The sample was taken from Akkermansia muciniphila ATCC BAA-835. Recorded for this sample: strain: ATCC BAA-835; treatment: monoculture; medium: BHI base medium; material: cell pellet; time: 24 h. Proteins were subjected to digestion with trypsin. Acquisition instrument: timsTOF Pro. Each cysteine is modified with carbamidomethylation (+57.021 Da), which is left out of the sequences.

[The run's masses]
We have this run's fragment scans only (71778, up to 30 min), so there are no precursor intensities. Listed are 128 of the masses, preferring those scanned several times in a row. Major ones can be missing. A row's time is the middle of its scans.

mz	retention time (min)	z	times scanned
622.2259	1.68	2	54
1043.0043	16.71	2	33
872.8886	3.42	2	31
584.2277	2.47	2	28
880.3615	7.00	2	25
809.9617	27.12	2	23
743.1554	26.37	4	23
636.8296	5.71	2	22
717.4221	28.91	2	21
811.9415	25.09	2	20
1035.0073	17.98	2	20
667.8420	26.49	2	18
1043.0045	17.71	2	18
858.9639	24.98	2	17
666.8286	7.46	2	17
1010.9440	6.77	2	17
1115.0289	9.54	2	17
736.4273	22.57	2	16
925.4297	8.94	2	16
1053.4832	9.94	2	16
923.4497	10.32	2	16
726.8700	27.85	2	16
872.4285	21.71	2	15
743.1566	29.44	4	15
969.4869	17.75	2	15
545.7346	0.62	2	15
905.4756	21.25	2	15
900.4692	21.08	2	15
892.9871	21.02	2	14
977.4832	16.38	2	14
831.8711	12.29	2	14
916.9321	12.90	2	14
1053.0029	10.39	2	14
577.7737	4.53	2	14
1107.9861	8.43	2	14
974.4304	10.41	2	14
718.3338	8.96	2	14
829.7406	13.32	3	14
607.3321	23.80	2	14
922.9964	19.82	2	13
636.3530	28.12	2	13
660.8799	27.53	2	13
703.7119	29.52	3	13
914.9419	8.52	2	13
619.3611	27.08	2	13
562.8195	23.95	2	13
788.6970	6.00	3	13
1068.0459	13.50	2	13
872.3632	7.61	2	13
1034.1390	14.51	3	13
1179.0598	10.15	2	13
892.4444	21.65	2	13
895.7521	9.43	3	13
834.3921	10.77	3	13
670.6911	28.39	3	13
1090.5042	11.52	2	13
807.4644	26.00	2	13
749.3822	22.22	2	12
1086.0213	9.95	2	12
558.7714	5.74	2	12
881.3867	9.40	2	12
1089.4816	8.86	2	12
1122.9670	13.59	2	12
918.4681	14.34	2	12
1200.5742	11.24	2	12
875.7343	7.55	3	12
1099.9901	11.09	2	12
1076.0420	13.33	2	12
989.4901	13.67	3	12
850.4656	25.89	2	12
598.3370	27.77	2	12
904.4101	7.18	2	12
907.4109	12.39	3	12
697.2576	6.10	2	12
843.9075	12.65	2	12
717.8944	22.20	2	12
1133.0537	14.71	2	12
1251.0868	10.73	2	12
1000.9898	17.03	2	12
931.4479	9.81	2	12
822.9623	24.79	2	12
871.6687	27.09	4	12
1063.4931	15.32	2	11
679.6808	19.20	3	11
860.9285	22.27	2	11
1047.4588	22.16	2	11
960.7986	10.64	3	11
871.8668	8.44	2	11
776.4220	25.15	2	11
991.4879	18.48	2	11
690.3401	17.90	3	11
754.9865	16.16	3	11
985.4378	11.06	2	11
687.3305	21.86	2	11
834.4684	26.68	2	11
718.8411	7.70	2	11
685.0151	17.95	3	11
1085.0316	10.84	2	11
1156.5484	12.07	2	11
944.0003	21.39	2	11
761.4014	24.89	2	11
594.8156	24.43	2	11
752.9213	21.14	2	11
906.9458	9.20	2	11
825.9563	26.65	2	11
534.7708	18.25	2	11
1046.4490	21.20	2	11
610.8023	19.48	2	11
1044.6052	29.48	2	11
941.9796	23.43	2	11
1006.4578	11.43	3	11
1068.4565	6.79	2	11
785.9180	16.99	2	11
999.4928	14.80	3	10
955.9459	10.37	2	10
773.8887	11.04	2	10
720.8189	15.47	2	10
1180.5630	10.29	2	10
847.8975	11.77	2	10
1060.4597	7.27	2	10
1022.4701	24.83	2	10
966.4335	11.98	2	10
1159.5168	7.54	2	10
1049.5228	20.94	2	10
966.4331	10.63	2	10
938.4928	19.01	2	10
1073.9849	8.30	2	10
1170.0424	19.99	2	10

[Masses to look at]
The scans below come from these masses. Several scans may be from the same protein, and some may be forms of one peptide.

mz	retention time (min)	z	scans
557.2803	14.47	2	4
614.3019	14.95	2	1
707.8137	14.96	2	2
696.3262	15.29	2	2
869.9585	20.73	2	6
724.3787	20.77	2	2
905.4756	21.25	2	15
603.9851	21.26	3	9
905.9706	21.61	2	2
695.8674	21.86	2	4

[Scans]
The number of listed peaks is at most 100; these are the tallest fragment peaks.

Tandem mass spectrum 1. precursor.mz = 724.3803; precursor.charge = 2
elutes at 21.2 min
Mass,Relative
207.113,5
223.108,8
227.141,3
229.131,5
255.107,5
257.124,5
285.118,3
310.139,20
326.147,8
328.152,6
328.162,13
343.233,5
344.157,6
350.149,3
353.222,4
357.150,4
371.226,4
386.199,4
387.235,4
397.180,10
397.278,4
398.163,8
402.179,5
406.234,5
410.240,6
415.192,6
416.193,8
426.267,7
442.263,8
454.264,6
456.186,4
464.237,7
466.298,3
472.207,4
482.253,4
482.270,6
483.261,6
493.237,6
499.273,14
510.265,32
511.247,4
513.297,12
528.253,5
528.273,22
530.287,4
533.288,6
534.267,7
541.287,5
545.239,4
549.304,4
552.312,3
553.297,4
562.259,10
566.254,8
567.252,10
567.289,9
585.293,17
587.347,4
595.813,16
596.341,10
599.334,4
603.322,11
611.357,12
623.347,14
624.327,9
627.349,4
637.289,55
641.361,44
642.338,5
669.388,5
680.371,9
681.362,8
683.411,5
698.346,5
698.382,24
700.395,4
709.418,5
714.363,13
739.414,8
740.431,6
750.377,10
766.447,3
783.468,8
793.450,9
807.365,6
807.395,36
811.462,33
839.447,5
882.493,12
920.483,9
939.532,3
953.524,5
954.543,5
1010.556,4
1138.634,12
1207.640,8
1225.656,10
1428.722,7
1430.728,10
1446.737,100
Ranking:
1. AAQGSLIGIAAGQSFG | almost certain, 99%
From: Outer membrane autotransporter barrel domain protein (Amuc_0687, B2UPY9)
Peak annotations: 637.289 = y7; 641.361 = b7; 807.395 = y9; 811.462 = b9; 510.265 = b6-H2O; 698.382 = b8; 528.273 = b6; 310.139 = y3; 623.347 = b7-H2O; 328.162 = b4; 1138.634 = b13; 882.493 = b10; 397.180 = b5-H2O; 750.377 = y8; 1225.656 = b14; 680.371 = b8-H2O; 793.450 = b9-H2O; 920.483 = y10; 624.327 = b7-NH3; 1207.640 = b14-H2O; 566.254 = y6; 223.108 = y2; 681.362 = b8-NH3; 783.468 = a9; 398.163 = b5-NH3; 415.192 = b5; 344.157 = int AQGS; 257.124 = int AQG; 953.524 = b11; 386.199 = int QGSL; 511.247 = b6-NH3; 397.278 = int LIGI; 371.226 = int GSLI; 1010.556 = b12

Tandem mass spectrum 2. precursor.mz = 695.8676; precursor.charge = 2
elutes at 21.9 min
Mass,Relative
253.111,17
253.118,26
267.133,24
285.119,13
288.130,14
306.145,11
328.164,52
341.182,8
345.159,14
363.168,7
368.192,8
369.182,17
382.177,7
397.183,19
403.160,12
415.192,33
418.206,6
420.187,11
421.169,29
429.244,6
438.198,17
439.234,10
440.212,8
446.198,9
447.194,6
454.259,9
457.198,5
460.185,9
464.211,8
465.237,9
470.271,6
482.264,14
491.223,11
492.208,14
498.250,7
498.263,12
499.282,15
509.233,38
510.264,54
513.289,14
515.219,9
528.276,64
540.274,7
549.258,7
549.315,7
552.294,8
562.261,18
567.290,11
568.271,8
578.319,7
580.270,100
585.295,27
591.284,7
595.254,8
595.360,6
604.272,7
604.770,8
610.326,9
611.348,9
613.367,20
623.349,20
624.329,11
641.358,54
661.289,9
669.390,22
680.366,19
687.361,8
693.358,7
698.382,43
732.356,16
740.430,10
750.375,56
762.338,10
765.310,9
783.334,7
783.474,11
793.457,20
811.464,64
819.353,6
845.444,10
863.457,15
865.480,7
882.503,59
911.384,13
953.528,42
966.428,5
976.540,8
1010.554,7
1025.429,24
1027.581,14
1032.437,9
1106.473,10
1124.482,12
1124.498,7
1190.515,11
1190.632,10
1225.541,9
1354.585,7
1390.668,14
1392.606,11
Compared with scan 1, this peptide measures about 57.03 Da lighter. Recurring here: scan 1's b5, b6, b7, b8, b9, b10, b11 and b12. Moved by the same mass: scan 1's y3 to 253.118 (y2 here), y6 to 509.233 (y5 here), y7 to 580.270 (y6 here), y8 to 693.358 (y7 here), y9 to 750.375 (y8 here).
Ranking:
1. AAQGSLIGIAAGQSF | almost certain, 99%
From: Outer membrane autotransporter barrel domain protein (Amuc_0687, B2UPY9)
Peak annotations: 580.270 = y6; 811.464 = b9; 528.276 = b6; 882.503 = b10; 750.375 = y8; 510.264 = b6-H2O; 641.358 = b7; 328.164 = b4; 698.382 = b8; 953.528 = b11; 509.233 = y5; 415.192 = b5; 421.169 = y4-NH3; 253.118 = y2; 613.367 = a7; 623.349 = b7-H2O; 793.457 = b9-H2O; 680.366 = b8-H2O; 397.183 = b5-H2O; 562.261 = y6-H2O; 438.198 = y4; 732.356 = y8-H2O; 863.457 = y9; 492.208 = y5-NH3; 783.474 = a9; 624.329 = b7-NH3; 491.223 = y5-H2O; 420.187 = y4-H2O; 845.444 = y9-H2O; 687.361 = prec-NH3++; 976.540 = y10; 693.358 = y7; 865.480 = b10-NH3; 363.168 = y3-H2O; 1010.554 = b12

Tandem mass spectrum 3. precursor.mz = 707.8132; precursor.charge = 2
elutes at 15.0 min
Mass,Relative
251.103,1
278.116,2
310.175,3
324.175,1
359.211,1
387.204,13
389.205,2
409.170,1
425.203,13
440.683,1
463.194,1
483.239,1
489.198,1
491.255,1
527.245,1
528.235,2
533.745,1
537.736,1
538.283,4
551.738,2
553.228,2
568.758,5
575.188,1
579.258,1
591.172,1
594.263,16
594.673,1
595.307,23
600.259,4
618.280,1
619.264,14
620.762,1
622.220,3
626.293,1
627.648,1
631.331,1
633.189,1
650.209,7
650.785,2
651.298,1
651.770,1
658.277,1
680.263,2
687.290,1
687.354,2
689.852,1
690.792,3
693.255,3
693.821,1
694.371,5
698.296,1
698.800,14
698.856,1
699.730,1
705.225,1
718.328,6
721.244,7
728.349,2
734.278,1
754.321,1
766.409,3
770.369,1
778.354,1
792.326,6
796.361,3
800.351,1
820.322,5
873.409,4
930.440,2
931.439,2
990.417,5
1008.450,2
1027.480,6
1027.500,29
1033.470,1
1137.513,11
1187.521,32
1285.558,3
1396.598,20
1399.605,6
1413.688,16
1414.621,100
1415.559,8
Ranking: no reliable match

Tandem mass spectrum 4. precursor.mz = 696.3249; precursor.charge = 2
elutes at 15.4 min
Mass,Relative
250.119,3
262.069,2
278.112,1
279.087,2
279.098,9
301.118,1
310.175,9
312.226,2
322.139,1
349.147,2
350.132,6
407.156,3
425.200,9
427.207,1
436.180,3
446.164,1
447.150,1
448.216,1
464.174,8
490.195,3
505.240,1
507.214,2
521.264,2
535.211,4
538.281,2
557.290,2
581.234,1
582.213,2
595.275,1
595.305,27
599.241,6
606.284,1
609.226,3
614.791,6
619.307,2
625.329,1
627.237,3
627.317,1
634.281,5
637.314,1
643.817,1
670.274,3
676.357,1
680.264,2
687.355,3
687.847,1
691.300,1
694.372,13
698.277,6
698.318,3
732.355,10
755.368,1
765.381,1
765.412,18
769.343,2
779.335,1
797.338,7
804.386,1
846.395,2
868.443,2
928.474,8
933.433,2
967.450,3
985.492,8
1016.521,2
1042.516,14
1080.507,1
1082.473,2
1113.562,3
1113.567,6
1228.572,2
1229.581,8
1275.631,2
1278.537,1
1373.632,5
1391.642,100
Ranking:
1. YN[Deamidated]AGGYAVGIDYK | almost certain, 99%
From: Outer membrane autotransporter barrel domain protein (Amuc_0687, B2UPY9)
Peak annotations: 1391.642 = prec; 595.305 = y5; 765.412 = y7; 1042.516 = y10; 694.372 = y6; 279.098 = b2; 310.175 = y2; 425.200 = y3; 928.474 = y8; 985.492 = y9; 464.174 = b5; 797.338 = b8; 350.132 = b3; 614.791 = y12++; 698.277 = b7; 599.241 = a6; 1113.562 = y11; 436.180 = a5; 407.156 = b4; 609.226 = b6-H2O; 627.237 = b6; 967.450 = b10; 680.264 = b7-H2O; 538.281 = y4; 1082.473 = b11; 769.343 = a8; 349.147 = int AGGY; 521.264 = y4-NH3; 1228.572 = y12; 262.069 = b2-NH3; 446.164 = b5-H2O; 278.112 = int GGY; 322.139 = a3; 447.150 = b5-NH3; 676.357 = y6-H2O; 779.335 = b8-H2O; 606.284 = y12-NH3++

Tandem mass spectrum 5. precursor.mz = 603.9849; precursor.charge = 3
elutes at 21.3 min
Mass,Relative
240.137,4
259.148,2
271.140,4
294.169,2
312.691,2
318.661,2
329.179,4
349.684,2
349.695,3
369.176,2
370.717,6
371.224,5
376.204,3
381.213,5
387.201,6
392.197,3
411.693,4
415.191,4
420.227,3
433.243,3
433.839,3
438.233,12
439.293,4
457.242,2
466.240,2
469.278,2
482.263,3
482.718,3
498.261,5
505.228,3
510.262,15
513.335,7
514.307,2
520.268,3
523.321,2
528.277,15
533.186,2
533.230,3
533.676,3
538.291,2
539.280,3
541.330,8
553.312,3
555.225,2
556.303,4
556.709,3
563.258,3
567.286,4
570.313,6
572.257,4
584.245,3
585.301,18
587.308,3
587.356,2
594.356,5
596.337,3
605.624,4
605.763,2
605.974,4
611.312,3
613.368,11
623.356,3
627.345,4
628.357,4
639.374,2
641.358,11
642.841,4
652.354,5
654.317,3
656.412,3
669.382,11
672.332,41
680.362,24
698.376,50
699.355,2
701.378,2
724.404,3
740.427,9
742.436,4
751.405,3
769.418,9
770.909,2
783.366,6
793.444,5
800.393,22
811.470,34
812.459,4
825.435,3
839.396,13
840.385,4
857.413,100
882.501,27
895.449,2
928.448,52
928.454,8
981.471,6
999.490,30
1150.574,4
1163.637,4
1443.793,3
Relative to scan 1, the neutral mass is about 362.19 Da heavier. The peaks in common include scan 1's b5, b6, b7, b8, b9 and b10. Shifted by that mass: that scan's y2 to 585.301 (y5 here), y3 to 672.332 (y6 here), y6 to 928.454 (y9 here), y7 to 999.490 (y10 here).
Ranking:
1. AAQGSLIGIAAGQSFGSFK | almost certain, 99%
From: Outer membrane autotransporter barrel domain protein (Amuc_0687, B2UPY9)
Peak annotations: 857.413 = y8; 698.376 = b8; 672.332 = y6; 811.470 = b9; 999.490 = y10; 882.501 = b10; 680.362 = b8-H2O; 800.393 = y7; 585.301 = y5; 528.277 = b6; 510.262 = b6-H2O; 839.396 = y8-H2O; 438.233 = y4; 613.368 = a7; 641.358 = b7; 928.454 = y9; 387.201 = a5; 981.471 = y10-H2O; 783.366 = y7-NH3; 793.444 = b9-H2O; 381.213 = y3; 271.140 = b3; 415.191 = b5; 840.385 = y8-NH3; 567.286 = y5-H2O; 420.227 = y4-H2O; 825.435 = y17-H2O++; 623.356 = b7-H2O; 654.317 = y6-H2O

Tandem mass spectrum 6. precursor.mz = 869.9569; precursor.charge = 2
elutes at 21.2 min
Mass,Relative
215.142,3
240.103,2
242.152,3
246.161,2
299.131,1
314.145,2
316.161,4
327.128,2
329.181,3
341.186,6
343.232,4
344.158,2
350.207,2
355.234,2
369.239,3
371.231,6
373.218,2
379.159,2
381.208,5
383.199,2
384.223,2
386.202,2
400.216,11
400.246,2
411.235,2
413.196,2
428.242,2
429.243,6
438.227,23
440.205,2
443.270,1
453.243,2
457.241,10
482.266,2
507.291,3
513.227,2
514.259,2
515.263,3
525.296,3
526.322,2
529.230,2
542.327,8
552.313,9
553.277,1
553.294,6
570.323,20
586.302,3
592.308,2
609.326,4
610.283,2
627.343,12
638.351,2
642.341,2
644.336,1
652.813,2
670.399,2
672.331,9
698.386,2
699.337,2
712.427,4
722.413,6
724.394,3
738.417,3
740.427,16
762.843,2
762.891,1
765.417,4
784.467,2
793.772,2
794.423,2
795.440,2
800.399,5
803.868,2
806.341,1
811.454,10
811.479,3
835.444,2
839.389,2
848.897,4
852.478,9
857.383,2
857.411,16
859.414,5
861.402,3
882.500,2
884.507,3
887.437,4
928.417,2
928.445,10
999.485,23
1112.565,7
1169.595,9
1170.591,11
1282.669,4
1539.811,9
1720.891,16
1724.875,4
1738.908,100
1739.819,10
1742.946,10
Compared with scan 5, the neutral mass is about 71.03 Da lighter. The peaks in common include scan 5's y3, y4, y6, y7, y8, y9 and y10. Shifted by that mass: that scan's b5 to 344.158 (b4 here), b6 to 457.241 (b5 here), b7 to 570.323 (b6 here), b8 to 627.343 (b7 here), b9 to 740.427 (b8 here).
Ranking:
1. AQGSLIGIAAGQSFGSFK | almost certain, 99%
From: Outer membrane autotransporter barrel domain protein (Amuc_0687, B2UPY9)
Peak annotations: 1738.908 = prec; 438.227 = y4; 999.485 = y10; 570.323 = b6; 857.411 = y8; 740.427 = b8; 627.343 = b7; 1170.591 = y12 13C; 928.445 = y9; 457.241 = b5; 552.313 = b6-H2O; 672.331 = y6; 1169.595 = y12; 1539.811 = y16; 542.327 = a6; 1112.565 = y11; 553.294 = b6-NH3; 429.243 = a5; 722.413 = b8-H2O; 800.399 = y7; 381.208 = y3; 1282.669 = y13; 609.326 = b7-H2O; 316.161 = a4; 712.427 = a8; 811.479 = b9; 839.389 = y8-H2O; 882.500 = b10; 698.386 = y14++; 327.128 = b4-NH3; 355.234 = int IGIA; 386.202 = int QGSL; 344.158 = b4; 379.159 = int SFGS

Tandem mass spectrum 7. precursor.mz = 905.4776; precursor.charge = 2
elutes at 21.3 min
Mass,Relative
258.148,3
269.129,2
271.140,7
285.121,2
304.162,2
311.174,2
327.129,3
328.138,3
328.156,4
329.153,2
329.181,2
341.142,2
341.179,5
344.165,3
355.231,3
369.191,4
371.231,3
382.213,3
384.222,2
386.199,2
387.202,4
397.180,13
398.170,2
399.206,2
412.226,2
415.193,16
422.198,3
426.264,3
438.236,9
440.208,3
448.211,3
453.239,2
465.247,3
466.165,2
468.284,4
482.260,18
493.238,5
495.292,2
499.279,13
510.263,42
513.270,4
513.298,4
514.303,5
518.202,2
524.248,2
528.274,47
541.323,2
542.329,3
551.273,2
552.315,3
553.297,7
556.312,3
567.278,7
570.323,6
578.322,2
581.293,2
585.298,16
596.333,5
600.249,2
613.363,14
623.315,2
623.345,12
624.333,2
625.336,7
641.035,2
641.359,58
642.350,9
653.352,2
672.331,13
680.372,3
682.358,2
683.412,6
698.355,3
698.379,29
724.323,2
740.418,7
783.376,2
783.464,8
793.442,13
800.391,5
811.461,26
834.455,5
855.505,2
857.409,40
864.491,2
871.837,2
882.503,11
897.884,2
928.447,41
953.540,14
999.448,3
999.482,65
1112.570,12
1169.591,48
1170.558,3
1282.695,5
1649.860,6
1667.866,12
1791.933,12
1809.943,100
Same neutral mass as scan 5, in a different charge state and at about the same time. Recurring here: that scan's b10, y4, y5, y6, y7, y8, y9 and y10.
Ranking:
1. AAQGSLIGIAAGQSFGSFK | almost certain, 99%
From: Outer membrane autotransporter barrel domain protein (Amuc_0687, B2UPY9)
Peak annotations: 1809.943 = prec; 999.482 = y10; 641.359 = b7; 1169.591 = y12; 528.274 = b6; 510.263 = b6-H2O; 928.447 = y9; 857.409 = y8; 698.379 = b8; 811.461 = b9; 585.298 = y5; 415.193 = b5; 953.540 = b11; 613.363 = a7; 397.180 = b5-H2O; 672.331 = y6; 793.442 = b9-H2O; 623.345 = b7-H2O; 1112.570 = y11; 1667.866 = y17; 882.503 = b10; 438.236 = y4; 783.464 = a9; 271.140 = b3; 1649.860 = y17-H2O; 1282.695 = y13; 800.391 = y7; 328.156 = b4; 680.372 = b8-H2O; 355.231 = int IGIA; 624.333 = b7-NH3; 386.199 = int QGSL; 864.491 = b10-H2O; 398.170 = b5-NH3; 783.376 = y7-NH3

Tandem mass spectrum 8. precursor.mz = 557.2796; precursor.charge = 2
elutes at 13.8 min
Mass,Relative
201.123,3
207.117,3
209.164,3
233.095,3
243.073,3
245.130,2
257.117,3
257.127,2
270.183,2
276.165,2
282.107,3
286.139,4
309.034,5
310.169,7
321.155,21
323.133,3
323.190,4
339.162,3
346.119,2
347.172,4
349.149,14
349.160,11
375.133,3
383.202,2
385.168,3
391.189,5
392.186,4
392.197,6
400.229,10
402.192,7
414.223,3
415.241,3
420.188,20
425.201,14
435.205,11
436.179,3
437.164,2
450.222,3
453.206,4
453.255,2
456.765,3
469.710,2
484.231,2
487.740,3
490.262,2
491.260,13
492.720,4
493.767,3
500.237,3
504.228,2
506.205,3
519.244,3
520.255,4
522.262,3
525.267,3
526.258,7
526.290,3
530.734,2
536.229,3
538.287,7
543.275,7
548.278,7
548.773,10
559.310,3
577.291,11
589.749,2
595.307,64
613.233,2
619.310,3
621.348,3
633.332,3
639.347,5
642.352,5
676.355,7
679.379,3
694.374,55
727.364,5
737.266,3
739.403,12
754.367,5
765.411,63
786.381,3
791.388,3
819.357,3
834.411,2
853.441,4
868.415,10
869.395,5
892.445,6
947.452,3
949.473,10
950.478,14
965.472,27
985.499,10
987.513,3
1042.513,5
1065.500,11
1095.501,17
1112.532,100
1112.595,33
Compared with scan 4, this peptide measures about 278.09 Da lighter. Shared peaks include that scan's y3, y4, y5, y6, y7, y9 and y10. Moved by the same mass: scan 4's b6 to 349.149 (b4 here), b7 to 420.188 (b5 here).
Ranking:
1. AGGYAVGIDYK | almost certain, 99%
From: Outer membrane autotransporter barrel domain protein (Amuc_0687, B2UPY9)
Peak annotations: 595.307 = y5; 765.411 = y7; 694.374 = y6; 321.155 = a4; 420.188 = b5; 425.201 = y3; 349.149 = b4; 577.291 = y5-H2O; 548.773 = prec-NH3++; 985.499 = y9; 538.287 = y4; 548.278 = prec-H2O++; 676.355 = y6-H2O; 1042.513 = y10; 286.139 = int GID; 786.381 = b9-H2O

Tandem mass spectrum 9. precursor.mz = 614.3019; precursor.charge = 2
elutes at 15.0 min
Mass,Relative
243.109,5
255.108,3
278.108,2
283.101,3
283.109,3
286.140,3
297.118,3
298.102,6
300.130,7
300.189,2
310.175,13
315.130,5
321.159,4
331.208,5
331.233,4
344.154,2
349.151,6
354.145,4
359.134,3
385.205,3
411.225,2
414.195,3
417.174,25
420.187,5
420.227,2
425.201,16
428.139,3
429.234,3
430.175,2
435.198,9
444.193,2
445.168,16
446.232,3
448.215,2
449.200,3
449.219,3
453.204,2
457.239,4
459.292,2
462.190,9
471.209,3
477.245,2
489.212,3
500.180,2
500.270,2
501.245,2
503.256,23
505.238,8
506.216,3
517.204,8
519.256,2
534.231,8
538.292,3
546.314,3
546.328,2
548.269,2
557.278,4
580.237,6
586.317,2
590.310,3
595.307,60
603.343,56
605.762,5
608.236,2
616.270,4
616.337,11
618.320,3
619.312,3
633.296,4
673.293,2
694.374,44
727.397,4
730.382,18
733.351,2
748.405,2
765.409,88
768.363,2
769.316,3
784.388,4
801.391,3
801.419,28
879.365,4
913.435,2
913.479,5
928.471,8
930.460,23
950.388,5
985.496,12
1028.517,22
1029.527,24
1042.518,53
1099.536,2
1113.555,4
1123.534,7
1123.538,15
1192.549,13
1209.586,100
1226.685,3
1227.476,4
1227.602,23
Relative to scan 8, the neutral mass is about 114.04 Da heavier. Shared peaks include that scan's y3, y4, y5, y6, y7, y9 and y10. Shifted by that mass: scan 8's b5 to 534.231 (b6 here).
Ranking:
1. NAGGYAVGIDYK | almost certain, 99%
From: Outer membrane autotransporter barrel domain protein (Amuc_0687, B2UPY9)
Peak annotations: 765.409 = y7; 595.307 = y5; 1042.518 = y10; 694.374 = y6; 1227.602 = prec; 425.201 = y3; 310.175 = y2; 985.496 = y9; 517.204 = b6-NH3; 928.471 = y8; 534.231 = b6; 300.130 = b4; 349.151 = int AGGY; 243.109 = b3; 616.270 = b7-NH3; 1113.555 = y11; 557.278 = y11++; 633.296 = b7; 283.101 = b4-NH3; 449.200 = int GIDY; 286.140 = int GID; 538.292 = y4; 385.205 = int VGID; 548.269 = y11-H2O++; 673.293 = b8-NH3

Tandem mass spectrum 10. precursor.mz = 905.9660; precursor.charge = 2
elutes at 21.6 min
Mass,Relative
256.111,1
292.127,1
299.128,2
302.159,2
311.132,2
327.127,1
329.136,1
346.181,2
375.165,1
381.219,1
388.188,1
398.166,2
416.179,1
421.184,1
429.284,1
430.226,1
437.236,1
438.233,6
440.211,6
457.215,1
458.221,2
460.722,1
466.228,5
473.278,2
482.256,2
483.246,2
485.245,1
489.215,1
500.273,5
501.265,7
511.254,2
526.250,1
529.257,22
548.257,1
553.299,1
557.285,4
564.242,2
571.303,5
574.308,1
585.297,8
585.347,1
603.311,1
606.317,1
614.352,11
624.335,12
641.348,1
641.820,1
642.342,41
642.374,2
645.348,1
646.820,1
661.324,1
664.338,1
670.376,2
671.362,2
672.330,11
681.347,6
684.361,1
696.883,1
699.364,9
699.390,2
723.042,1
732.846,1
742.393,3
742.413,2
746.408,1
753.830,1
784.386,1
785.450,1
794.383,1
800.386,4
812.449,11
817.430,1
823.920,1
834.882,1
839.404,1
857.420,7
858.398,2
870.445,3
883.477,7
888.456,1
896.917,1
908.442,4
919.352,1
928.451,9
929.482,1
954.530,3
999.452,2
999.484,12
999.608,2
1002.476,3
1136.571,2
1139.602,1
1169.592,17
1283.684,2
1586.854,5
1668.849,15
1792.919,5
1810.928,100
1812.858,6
Relative to scan 7, this peptide measures about 0.98 Da heavier. The peaks in common include that scan's y4, y5, y6, y7, y8, y9, y10 and y12. Moved by the same mass: scan 7's b5 to 416.179, b6 to 529.257, b7 to 642.342, b8 to 699.364, b9 to 812.449.
Ranking:
1. AAQ[Deamidated]GSLIGIAAGQSFGSFK | highly likely, 95%
From: Outer membrane autotransporter barrel domain protein (Amuc_0687, B2UPY9)
Peak annotations: 1810.928 = prec; 642.342 = b7; 529.257 = b6; 1169.592 = y12; 1668.849 = y17; 624.335 = b7-H2O; 999.484 = y10; 812.449 = b9; 672.330 = y6; 614.352 = a7; 928.451 = y9; 699.364 = b8; 585.297 = y5; 501.265 = a6; 883.477 = b10; 857.420 = y8; 681.347 = b8-H2O; 438.233 = y4; 800.386 = y7; 954.530 = b11; 870.445 = y18++; 398.166 = b5-H2O; 511.254 = b6-H2O; 311.132 = b4-H2O; 1139.602 = b13; 292.127 = int SFG; 381.219 = y3; 416.179 = b5; 839.404 = y8-H2O

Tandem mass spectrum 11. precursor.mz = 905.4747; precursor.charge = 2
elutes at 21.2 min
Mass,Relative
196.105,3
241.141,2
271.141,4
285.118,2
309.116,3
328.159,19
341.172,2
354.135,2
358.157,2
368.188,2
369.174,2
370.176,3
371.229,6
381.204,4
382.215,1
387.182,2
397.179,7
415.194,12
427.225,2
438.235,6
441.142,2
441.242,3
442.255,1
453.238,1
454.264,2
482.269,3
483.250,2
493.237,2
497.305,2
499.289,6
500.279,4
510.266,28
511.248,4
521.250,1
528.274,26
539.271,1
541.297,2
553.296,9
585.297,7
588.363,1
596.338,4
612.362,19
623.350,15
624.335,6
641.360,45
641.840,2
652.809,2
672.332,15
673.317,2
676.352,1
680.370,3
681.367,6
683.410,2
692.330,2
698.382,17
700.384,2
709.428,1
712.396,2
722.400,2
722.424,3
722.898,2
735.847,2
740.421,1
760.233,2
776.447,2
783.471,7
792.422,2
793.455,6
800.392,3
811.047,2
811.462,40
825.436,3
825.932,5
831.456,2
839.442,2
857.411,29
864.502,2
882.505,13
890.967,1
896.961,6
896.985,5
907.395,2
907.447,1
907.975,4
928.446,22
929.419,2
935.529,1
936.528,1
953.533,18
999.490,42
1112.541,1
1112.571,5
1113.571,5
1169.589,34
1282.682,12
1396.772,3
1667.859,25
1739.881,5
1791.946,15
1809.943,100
The same neutral mass as scan 5, at another charge and at about the same time. Recurring here: that scan's b10, y4, y5, y6, y7, y8, y9 and y10.
Ranking:
1. AAQGSLIGIAAGQSFGSFK | almost certain, 99%
From: Outer membrane autotransporter barrel domain protein (Amuc_0687, B2UPY9)
Peak annotations: 1809.943 = prec; 641.360 = b7; 999.490 = y10; 811.462 = b9; 1169.589 = y12; 857.411 = y8; 510.266 = b6-H2O; 528.274 = b6; 1667.859 = y17; 928.446 = y9; 328.159 = b4; 953.533 = b11; 698.382 = b8; 672.332 = y6; 623.350 = b7-H2O; 882.505 = b10; 1282.682 = y13; 415.194 = b5; 585.297 = y5; 397.179 = b5-H2O; 783.471 = a9; 438.235 = y4; 371.229 = int GSLI; 793.455 = b9-H2O; 624.335 = b7-NH3; 896.961 = prec-NH3++; 1113.571 = y11 13C; 825.932 = y17-NH3++; 1112.571 = y11; 511.248 = b6-NH3; 271.141 = b3; 500.279 = a6; 800.392 = y7; 680.370 = b8-H2O; 825.436 = y17-H2O++; 864.502 = b10-H2O; 641.840 = y13++; 936.528 = b11-NH3; 935.529 = b11-H2O

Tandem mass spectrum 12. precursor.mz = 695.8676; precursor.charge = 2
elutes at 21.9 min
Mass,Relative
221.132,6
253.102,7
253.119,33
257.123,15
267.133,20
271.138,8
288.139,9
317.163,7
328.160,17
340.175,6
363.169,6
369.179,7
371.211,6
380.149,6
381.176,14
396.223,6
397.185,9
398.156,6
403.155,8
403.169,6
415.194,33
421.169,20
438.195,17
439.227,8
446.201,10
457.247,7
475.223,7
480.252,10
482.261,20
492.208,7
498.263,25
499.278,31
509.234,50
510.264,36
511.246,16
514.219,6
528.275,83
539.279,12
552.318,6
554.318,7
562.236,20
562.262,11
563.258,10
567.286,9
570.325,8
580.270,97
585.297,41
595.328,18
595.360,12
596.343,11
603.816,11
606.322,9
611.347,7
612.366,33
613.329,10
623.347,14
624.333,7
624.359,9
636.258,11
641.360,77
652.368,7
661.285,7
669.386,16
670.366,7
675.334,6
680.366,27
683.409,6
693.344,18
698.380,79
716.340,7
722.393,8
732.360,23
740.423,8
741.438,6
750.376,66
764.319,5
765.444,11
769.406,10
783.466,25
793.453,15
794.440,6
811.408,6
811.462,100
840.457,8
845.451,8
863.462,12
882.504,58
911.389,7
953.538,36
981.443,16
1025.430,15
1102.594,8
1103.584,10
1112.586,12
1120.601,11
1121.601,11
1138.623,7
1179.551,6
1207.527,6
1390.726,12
Same precursor as scan 2 and at about the same time. Recurring here: that scan's b11, y2, y4, y5, y6, y7, y8 and y9.
Ranking:
1. AAQGSLIGIAAGQSF | almost certain, 99%
From: Outer membrane autotransporter barrel domain protein (Amuc_0687, B2UPY9)
Peak annotations: 811.462 = b9; 580.270 = y6; 528.275 = b6; 698.380 = b8; 641.360 = b7; 750.376 = y8; 882.504 = b10; 509.234 = y5; 510.264 = b6-H2O; 953.538 = b11; 253.119 = y2; 415.194 = b5; 680.366 = b8-H2O; 783.466 = a9; 732.360 = y8-H2O; 421.169 = y4-NH3; 693.344 = y7; 438.195 = y4; 328.160 = b4; 511.246 = b6-NH3; 793.453 = b9-H2O; 257.123 = int AQG; 381.176 = y3; 623.347 = b7-H2O; 1390.726 = prec; 863.462 = y9; 1121.601 = b13-NH3; 1120.601 = y12; 562.262 = y6-H2O; 1103.584 = y12-NH3; 397.185 = b5-H2O; 1102.594 = y12-H2O; 845.451 = y9-H2O; 271.138 = b3; 492.208 = y5-NH3; 624.333 = b7-NH3; 1138.623 = b13; 675.334 = y7-H2O; 363.169 = y3-H2O; 794.440 = b9-NH3

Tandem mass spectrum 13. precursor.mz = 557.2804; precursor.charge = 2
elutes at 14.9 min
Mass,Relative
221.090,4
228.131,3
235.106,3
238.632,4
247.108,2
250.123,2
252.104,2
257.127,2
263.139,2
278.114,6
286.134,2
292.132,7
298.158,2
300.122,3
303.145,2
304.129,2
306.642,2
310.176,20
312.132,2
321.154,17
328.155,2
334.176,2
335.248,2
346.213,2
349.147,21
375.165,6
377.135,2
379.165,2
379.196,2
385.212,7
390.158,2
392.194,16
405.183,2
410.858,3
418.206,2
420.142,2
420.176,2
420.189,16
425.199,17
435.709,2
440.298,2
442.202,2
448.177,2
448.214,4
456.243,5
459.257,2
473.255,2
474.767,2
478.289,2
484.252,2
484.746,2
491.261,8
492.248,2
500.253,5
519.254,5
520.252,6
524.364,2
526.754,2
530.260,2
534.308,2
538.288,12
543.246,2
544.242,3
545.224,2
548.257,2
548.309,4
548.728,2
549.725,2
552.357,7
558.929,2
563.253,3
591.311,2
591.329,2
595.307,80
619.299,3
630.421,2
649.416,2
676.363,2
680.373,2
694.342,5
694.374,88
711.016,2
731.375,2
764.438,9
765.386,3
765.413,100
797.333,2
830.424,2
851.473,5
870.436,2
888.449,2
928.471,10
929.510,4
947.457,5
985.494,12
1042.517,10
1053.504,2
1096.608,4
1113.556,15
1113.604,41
Same precursor as scan 8. The peaks in common include that scan's b5, y3, y4, y5, y6, y7, y9 and y10.
Ranking:
1. AGGYAVGIDYK | almost certain, 99%
From: Outer membrane autotransporter barrel domain protein (Amuc_0687, B2UPY9)
Peak annotations: 765.413 = y7; 694.374 = y6; 595.307 = y5; 349.147 = b4; 310.176 = y2; 321.154 = a4; 425.199 = y3; 420.189 = b5; 392.194 = a5; 1113.556 = prec; 985.494 = y9; 538.288 = y4; 1042.517 = y10; 928.471 = y8; 491.261 = a6; 278.114 = int GGY; 519.254 = b6; 221.090 = int GY; 228.131 = int AVG; 235.106 = int YA; 334.176 = int YAV; 676.363 = y6-H2O; 484.252 = y9-H2O++; 298.158 = y5++; 484.746 = y9-NH3++

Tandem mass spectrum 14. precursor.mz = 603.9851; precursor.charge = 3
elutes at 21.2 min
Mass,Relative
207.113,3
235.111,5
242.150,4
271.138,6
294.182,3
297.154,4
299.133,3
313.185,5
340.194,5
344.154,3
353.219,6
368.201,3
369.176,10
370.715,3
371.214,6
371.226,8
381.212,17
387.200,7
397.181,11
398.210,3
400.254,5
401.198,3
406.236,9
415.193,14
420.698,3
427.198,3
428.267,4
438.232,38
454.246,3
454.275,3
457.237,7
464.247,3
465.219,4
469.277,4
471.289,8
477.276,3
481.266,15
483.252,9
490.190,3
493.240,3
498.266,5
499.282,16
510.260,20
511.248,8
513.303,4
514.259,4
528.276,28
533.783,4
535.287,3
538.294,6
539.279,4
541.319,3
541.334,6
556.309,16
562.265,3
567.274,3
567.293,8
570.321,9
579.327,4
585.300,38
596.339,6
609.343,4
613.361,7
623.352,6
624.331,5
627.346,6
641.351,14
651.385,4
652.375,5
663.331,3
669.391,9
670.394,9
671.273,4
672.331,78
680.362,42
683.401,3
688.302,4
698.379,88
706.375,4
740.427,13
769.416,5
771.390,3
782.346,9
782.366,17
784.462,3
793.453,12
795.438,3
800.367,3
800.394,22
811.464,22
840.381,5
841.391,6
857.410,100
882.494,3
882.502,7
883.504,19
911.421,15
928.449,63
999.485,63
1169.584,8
The same precursor as scan 5 and at about the same time. Recurring here: scan 5's y3, y4, y5, y6, y7, y8, y9 and y10.
Ranking:
1. AAQGSLIGIAAGQSFGSFK | almost certain, 99%
From: Outer membrane autotransporter barrel domain protein (Amuc_0687, B2UPY9)
Peak annotations: 857.410 = y8; 698.379 = b8; 672.331 = y6; 999.485 = y10; 928.449 = y9; 680.362 = b8-H2O; 585.300 = y5; 438.232 = y4; 528.276 = b6; 811.464 = b9; 800.394 = y7; 510.260 = b6-H2O; 381.212 = y3; 911.421 = y9-NH3; 641.351 = b7; 415.193 = b5; 793.453 = b9-H2O; 397.181 = b5-H2O; 371.226 = int GSLI; 567.293 = y5-H2O; 1169.584 = y12; 511.248 = b6-NH3; 882.502 = b10; 387.200 = a5; 613.361 = a7; 271.138 = b3; 841.391 = y8-NH3 13C; 623.352 = b7-H2O; 840.381 = y8-NH3; 313.185 = int GIAA; 624.331 = b7-NH3; 242.150 = int GIA; 294.182 = y2; 344.154 = int AQGS; 420.698 = y8-NH3++

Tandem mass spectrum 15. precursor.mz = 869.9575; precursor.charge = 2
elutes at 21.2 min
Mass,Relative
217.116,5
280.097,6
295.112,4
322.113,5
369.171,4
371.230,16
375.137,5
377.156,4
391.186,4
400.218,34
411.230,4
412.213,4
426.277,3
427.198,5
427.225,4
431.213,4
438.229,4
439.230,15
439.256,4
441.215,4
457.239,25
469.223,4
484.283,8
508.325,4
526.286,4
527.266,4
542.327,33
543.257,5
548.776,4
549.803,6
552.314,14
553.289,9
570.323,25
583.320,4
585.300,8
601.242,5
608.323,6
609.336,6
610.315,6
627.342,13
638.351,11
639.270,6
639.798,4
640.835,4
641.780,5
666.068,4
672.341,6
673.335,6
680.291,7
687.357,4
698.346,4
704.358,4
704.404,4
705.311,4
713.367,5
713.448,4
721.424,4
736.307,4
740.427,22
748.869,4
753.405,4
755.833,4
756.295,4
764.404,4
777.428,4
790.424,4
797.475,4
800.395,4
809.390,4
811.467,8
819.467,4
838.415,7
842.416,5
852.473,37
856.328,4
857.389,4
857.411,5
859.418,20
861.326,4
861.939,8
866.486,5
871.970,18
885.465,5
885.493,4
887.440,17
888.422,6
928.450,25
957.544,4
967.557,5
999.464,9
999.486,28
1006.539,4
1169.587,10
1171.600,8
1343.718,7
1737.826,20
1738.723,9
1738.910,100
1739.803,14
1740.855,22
The same precursor as scan 6 and at about the same time. The peaks in common include scan 6's b8, b9, y4, y7, y8, y9, y10 and y12.
Ranking:
1. AQGSLIGIAAGQSFGSFK | almost certain, 99%
From: Outer membrane autotransporter barrel domain protein (Amuc_0687, B2UPY9)
Peak annotations: 1738.910 = prec; 542.327 = a6; 999.486 = y10; 928.450 = y9; 457.239 = b5; 570.323 = b6; 740.427 = b8; 371.230 = int GSLI; 439.230 = b5-H2O; 552.314 = b6-H2O; 627.342 = b7; 1169.587 = y12; 585.300 = y5; 811.467 = b9; 610.315 = b7-NH3; 609.336 = b7-H2O; 857.411 = y8; 438.229 = y4; 800.395 = y7

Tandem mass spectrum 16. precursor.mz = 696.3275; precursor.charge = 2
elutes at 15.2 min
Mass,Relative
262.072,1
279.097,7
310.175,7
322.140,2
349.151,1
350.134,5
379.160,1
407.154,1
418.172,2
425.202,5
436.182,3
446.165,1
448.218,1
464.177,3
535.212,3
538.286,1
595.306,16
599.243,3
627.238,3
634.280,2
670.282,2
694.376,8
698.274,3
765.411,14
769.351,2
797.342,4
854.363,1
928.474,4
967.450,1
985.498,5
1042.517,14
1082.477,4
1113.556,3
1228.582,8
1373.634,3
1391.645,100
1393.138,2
Same precursor as scan 4 and at about the same time. The peaks in common include scan 4's y5, y6, y7, y8, y9, y10, y11 and y12.
Ranking:
1. YN[Deamidated]AGGYAVGIDYK | almost certain, 99%
From: Outer membrane autotransporter barrel domain protein (Amuc_0687, B2UPY9)
Peak annotations: 1391.645 = prec; 595.306 = y5; 765.411 = y7; 1042.517 = y10; 694.376 = y6; 1228.582 = y12; 279.097 = b2; 310.175 = y2; 425.202 = y3; 350.134 = b3; 985.498 = y9; 797.342 = b8; 928.474 = y8; 1082.477 = b11; 464.177 = b5; 627.238 = b6; 1113.556 = y11; 599.243 = a6; 698.274 = b7; 436.182 = a5; 322.140 = a3; 769.351 = a8; 670.282 = a7; 967.450 = b10; 349.151 = int AGGY; 538.286 = y4; 854.363 = b9; 446.165 = b5-H2O; 262.072 = b2-NH3; 379.160 = a4; 407.154 = b4

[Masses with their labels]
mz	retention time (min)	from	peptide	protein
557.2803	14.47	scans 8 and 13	AGGYAVGIDYK	Outer membrane autotransporter barrel domain protein (B2UPY9)
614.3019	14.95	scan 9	NAGGYAVGIDYK	Outer membrane autotransporter barrel domain protein (B2UPY9)
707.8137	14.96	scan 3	unassigned	-
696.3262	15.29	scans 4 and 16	YN[Deamidated]AGGYAVGIDYK	Outer membrane autotransporter barrel domain protein (B2UPY9)
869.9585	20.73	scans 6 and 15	AQGSLIGIAAGQSFGSFK	Outer membrane autotransporter barrel domain protein (B2UPY9)
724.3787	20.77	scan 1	AAQGSLIGIAAGQSFG	Outer membrane autotransporter barrel domain protein (B2UPY9)
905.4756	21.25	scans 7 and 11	AAQGSLIGIAAGQSFGSFK	Outer membrane autotransporter barrel domain protein (B2UPY9)
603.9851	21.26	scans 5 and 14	AAQGSLIGIAAGQSFGSFK	Outer membrane autotransporter barrel domain protein (B2UPY9)
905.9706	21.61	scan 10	AAQ[Deamidated]GSLIGIAAGQSFGSFK	Outer membrane autotransporter barrel domain protein (B2UPY9)
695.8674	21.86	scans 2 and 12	AAQGSLIGIAAGQSF	Outer membrane autotransporter barrel domain protein (B2UPY9)

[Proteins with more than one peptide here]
- Scans 1, 2, 4, 5, 6, 7, 8, 9, 10, 11, 12, 13, 14, 15 and 16: 7 peptides of Outer membrane autotransporter barrel domain protein (Amuc_0687, B2UPY9). These scans cover residues 796-827 of its 1044 residues.